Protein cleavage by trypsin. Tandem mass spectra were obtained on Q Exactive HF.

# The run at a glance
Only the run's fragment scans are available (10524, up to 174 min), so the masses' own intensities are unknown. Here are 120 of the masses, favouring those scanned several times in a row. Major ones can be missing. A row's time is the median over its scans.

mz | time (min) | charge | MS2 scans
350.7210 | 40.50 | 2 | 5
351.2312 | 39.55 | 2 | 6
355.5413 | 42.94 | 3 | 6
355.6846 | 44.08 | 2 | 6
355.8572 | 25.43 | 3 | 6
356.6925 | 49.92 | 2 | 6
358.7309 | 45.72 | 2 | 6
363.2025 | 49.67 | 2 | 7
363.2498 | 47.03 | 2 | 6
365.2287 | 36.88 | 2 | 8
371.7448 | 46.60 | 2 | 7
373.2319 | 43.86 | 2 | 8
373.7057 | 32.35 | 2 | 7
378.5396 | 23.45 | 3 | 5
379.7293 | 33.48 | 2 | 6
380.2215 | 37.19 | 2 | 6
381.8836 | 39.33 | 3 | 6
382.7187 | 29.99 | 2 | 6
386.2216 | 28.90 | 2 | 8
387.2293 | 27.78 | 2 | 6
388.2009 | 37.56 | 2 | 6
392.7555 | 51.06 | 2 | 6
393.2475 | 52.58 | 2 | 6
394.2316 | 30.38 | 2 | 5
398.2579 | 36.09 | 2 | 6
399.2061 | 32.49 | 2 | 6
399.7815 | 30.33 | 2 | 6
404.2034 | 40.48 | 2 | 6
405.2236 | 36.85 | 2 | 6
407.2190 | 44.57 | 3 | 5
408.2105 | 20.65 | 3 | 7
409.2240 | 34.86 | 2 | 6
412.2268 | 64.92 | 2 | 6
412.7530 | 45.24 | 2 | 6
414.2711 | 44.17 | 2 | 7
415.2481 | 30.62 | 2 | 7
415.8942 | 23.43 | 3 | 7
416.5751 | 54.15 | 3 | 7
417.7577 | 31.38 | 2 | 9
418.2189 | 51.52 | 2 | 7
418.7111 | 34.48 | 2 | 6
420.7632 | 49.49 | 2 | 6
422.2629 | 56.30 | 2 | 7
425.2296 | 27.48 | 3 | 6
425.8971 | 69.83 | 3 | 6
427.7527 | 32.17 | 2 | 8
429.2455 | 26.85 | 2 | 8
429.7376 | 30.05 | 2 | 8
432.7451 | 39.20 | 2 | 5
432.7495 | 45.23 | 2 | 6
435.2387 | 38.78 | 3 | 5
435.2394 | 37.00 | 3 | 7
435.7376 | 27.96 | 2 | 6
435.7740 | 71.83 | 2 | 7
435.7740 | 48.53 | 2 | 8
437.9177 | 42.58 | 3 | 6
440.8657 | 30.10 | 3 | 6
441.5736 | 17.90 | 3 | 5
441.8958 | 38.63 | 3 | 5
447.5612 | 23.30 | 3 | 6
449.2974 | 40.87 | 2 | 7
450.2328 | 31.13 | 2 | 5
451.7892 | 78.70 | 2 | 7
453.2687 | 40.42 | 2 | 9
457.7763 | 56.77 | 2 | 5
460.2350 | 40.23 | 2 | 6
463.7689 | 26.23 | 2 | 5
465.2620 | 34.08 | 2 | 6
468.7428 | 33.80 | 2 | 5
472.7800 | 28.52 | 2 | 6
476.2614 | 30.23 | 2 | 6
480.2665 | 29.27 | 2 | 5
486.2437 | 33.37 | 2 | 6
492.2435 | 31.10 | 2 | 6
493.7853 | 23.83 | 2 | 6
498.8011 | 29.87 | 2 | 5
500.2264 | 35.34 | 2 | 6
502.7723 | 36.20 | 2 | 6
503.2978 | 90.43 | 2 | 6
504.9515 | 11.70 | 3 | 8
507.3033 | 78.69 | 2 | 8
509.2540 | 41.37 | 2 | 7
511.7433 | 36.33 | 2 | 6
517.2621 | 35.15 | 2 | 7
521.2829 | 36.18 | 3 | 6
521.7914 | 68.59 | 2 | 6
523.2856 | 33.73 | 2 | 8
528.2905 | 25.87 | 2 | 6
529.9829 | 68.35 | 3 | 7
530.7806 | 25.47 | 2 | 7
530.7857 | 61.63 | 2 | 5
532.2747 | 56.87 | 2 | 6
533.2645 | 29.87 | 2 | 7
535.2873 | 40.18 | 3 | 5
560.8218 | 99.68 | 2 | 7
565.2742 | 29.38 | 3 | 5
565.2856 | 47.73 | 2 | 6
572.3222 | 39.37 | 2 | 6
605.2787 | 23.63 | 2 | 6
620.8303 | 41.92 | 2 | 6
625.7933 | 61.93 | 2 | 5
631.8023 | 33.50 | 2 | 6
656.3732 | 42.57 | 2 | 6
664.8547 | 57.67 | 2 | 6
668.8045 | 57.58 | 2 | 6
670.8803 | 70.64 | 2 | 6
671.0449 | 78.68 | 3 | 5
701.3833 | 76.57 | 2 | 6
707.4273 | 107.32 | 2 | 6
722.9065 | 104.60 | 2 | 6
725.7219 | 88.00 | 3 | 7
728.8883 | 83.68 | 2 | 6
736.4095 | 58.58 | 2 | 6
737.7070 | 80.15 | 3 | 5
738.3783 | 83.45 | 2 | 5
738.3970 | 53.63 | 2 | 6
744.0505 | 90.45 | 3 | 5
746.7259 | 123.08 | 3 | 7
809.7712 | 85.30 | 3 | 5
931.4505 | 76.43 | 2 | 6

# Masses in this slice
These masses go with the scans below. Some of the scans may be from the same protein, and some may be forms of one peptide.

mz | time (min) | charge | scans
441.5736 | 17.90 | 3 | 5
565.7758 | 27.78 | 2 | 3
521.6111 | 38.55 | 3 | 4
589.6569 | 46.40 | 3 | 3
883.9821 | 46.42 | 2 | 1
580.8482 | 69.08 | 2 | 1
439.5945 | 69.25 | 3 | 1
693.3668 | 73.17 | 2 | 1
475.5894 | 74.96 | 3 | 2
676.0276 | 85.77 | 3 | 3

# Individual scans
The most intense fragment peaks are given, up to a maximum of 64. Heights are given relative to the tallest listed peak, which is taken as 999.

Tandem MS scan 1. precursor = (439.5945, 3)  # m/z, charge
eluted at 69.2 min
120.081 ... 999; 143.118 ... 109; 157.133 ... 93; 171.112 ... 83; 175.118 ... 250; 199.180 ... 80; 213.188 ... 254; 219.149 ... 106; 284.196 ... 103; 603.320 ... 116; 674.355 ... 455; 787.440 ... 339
Peaks accounted for:
Imm-F: 120.081
internal GI-CO: 143.118
internal GI: 171.112
y1: 175.118
a2: 219.149
internal GII: 284.196
y6: 603.320
y7: 674.355
y8: 787.440
First choice: VFGIILAGGEGKR
Chance of being right: 0.80
Close rivals: IFGIVLAGGEGKR, probability 0.10

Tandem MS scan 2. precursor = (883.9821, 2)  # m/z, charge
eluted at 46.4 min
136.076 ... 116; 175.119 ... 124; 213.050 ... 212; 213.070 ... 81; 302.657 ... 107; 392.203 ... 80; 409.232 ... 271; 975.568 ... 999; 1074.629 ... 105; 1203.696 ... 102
Peaks accounted for:
Imm-Y: 136.076
y1: 175.119
y3-NH3: 392.203
y3: 409.232
y8: 975.568
y9: 1074.629
First choice: VGGSTYQVPIEVKPHR
Chance of being right: 0.90
Close rivals: -

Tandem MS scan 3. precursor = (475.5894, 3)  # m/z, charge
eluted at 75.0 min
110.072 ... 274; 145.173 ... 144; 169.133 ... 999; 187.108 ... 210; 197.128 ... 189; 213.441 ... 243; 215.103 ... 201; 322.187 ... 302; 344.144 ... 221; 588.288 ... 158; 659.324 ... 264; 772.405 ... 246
Peaks accounted for:
Imm-H: 110.072
y2: 322.187
internal DVE: 344.144
y4: 588.288
y5: 659.324
y6: 772.405
First choice: IPVDVELAHEFR
Chance of being right: 0.55
Close rivals: VPVEVELAHEFR, probability 0.30

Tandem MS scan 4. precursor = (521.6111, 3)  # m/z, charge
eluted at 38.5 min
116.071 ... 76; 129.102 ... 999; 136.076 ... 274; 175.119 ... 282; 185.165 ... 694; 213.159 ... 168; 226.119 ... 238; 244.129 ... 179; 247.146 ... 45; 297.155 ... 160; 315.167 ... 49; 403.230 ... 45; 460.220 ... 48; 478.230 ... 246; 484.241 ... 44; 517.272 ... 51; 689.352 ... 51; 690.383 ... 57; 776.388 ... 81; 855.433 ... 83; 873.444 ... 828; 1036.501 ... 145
Peaks accounted for:
Imm-Y: 136.076
y1: 175.119
a2: 185.165
b2: 213.159
internal DK: 244.129
internal ADK: 315.167
y3: 403.230
internal ADKY: 478.230
y4: 517.272
y6: 689.352
b6: 690.383
y7: 776.388
y8-H2O: 855.433
y8: 873.444
y9: 1036.501
First choice: VLADKYPSATNVQ[+0.9840]R
Chance of being right: 0.90
Close rivals: VLADKYPSATN[+0.9840]VQR, probability 0.05

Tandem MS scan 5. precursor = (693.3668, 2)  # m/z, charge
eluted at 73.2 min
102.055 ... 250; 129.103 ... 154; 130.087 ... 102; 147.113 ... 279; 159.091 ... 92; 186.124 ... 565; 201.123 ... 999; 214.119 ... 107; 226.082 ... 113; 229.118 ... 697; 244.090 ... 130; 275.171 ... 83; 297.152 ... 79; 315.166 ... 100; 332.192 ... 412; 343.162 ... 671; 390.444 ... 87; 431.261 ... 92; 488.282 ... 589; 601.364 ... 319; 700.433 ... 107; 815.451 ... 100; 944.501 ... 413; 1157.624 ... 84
Peaks accounted for:
Imm-E: 102.055
y1-H2O: 129.103
y1-NH3: 130.087
y1: 147.113
internal NV-CO: 186.124
a2: 201.123
internal NV: 214.119
internal EN-H2O: 226.082
b2: 229.118
internal EN: 244.090
y2: 275.171
a3: 315.166
y3: 332.192
b3: 343.162
y4: 431.261
y5: 488.282
y6: 601.364
y7: 700.433
y9: 944.501
y11: 1157.624
First choice: VENVEDVLGVGQK
Chance of being right: 0.99
Close rivals: -

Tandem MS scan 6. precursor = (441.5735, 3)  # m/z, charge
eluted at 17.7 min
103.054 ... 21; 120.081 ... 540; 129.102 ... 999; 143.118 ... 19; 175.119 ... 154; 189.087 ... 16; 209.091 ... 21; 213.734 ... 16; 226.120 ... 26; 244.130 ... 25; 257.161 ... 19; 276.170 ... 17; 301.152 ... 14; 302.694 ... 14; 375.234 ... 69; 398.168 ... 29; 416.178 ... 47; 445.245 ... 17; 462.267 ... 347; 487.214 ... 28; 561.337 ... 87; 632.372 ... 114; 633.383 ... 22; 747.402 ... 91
Peaks accounted for:
Imm-F: 120.081
y1: 175.119
internal ST: 189.087
internal DK: 244.130
y2-NH3: 257.161
b2: 276.170
internal KGD: 301.152
y3: 375.234
internal GDKD: 416.178
y4-NH3: 445.245
y4: 462.267
y5: 561.337
y6: 632.372
y7: 747.402
First choice: FKGDKDAVSTVR
Chance of being right: 0.98
Close rivals: -

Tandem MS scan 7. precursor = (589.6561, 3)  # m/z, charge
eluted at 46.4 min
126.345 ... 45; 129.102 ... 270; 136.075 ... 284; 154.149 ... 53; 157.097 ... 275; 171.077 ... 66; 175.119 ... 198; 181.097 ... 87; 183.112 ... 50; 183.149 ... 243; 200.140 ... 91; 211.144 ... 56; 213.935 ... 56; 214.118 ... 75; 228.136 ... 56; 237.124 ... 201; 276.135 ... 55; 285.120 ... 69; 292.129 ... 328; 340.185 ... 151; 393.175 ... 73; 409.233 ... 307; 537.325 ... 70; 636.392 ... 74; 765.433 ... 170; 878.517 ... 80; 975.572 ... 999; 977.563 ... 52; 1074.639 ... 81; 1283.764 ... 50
Same neutral mass as scan 2, at another charge and at about the same time. Recurring here: scan 2's y1, y3, y8 and y9.
Peaks accounted for:
a2: 129.102
Imm-Y: 136.075
b2: 157.097
y1: 175.119
internal PI-CO: 183.149
internal QV-CO: 200.140
internal PI: 211.144
b3: 214.118
internal QV: 228.136
internal YQ: 292.129
internal PIE: 340.185
internal TYQ: 393.175
y3: 409.233
y4: 537.325
y5: 636.392
y6: 765.433
y7: 878.517
y8: 975.572
y9: 1074.639
First choice: VGGSTYQVPIEVKPHR
Chance of being right: 0.99
Close rivals: -

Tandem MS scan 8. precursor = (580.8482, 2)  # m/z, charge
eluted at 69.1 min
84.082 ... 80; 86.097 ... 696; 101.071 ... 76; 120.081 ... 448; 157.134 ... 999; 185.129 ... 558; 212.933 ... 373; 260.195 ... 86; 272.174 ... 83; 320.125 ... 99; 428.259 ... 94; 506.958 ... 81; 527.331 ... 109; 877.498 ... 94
Peaks accounted for:
Imm-K-NH3: 84.082
Imm-L/I: 86.097
Imm-Q: 101.071
a2: 157.134
b2: 185.129
y2: 260.195
y8: 877.498
First choice: AIVSQLTSTLK
Chance of being right: 0.90
Close rivals: -

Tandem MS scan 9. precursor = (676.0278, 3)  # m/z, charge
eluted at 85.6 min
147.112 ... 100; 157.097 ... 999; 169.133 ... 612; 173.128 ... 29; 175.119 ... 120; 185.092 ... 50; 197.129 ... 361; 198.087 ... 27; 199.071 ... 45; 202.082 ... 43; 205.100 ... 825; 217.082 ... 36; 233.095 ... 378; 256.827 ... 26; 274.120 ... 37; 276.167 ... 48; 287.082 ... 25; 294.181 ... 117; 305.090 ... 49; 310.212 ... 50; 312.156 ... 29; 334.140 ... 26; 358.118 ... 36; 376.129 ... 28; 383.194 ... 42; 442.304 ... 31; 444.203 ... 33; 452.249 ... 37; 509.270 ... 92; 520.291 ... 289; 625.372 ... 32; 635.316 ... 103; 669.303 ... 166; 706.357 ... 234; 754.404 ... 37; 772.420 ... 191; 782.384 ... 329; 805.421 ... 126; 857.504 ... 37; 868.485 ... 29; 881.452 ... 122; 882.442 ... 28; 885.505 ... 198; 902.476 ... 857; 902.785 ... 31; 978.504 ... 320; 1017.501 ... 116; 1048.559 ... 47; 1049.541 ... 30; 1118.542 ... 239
Peaks accounted for:
y1: 147.112
internal C[+57.0215]GS-H2O: 287.082
y2: 294.181
internal C[+57.0215]GS: 305.090
internal PVL: 310.212
internal C[+57.0215]GSA: 376.129
b4: 442.304
y4: 452.249
y5: 509.270
b6-H2O: 625.372
y6: 669.303
b7-H2O: 754.404
b7: 772.420
y7: 782.384
a8: 857.504
b8-NH3: 868.485
y8: 881.452
b8: 885.505
y9: 978.504
b9: 1048.559
First choice: KLTVNSEIYPVLC[+57.0215]GSAFK
Chance of being right: 0.99
Close rivals: -
Another precursor seems to contribute: TMTDPVADMLTR/2 at m/z 675.82, with y1 175.119, b2 233.095, y2 276.167, b3 334.140, y4 520.291, y5 635.316, y6 706.357, y7 805.421, y8 902.476, y9 1017.501, y10 1118.542

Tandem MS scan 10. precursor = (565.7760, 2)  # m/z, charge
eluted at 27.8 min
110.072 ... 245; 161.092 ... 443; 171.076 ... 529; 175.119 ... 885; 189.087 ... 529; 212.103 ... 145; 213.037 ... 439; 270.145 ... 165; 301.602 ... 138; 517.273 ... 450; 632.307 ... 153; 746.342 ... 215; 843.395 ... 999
Peaks accounted for:
a2: 161.092
b2-H2O: 171.076
y1: 175.119
b2: 189.087
internal PN: 212.103
b3-H2O: 270.145
y4: 517.273
y6: 746.342
y7: 843.395
First choice: TSVPNDNIDR
Chance of being right: 0.99
Close rivals: -

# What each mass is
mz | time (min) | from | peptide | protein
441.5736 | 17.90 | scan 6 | FKGDKDAVSTVR | -
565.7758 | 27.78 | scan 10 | TSVPNDNIDR | -
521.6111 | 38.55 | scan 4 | VLADKYPSATNVQ[+0.9840]R (site uncertain) | -
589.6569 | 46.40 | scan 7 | VGGSTYQVPIEVKPHR | -
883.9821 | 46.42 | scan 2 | VGGSTYQVPIEVKPHR | -
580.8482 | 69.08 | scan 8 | AIVSQLTSTLK | -
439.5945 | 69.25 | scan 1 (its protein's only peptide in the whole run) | VFGIILAGGEGKR (uncertain) | glgC, if the peptide is right (rests on one peptide)
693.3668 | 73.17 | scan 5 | VENVEDVLGVGQK | -
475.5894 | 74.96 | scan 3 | IPVDVELAHEFR (uncertain) | -
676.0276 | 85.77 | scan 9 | KLTVNSEIYPVLC[+57.0215]GSAFK | -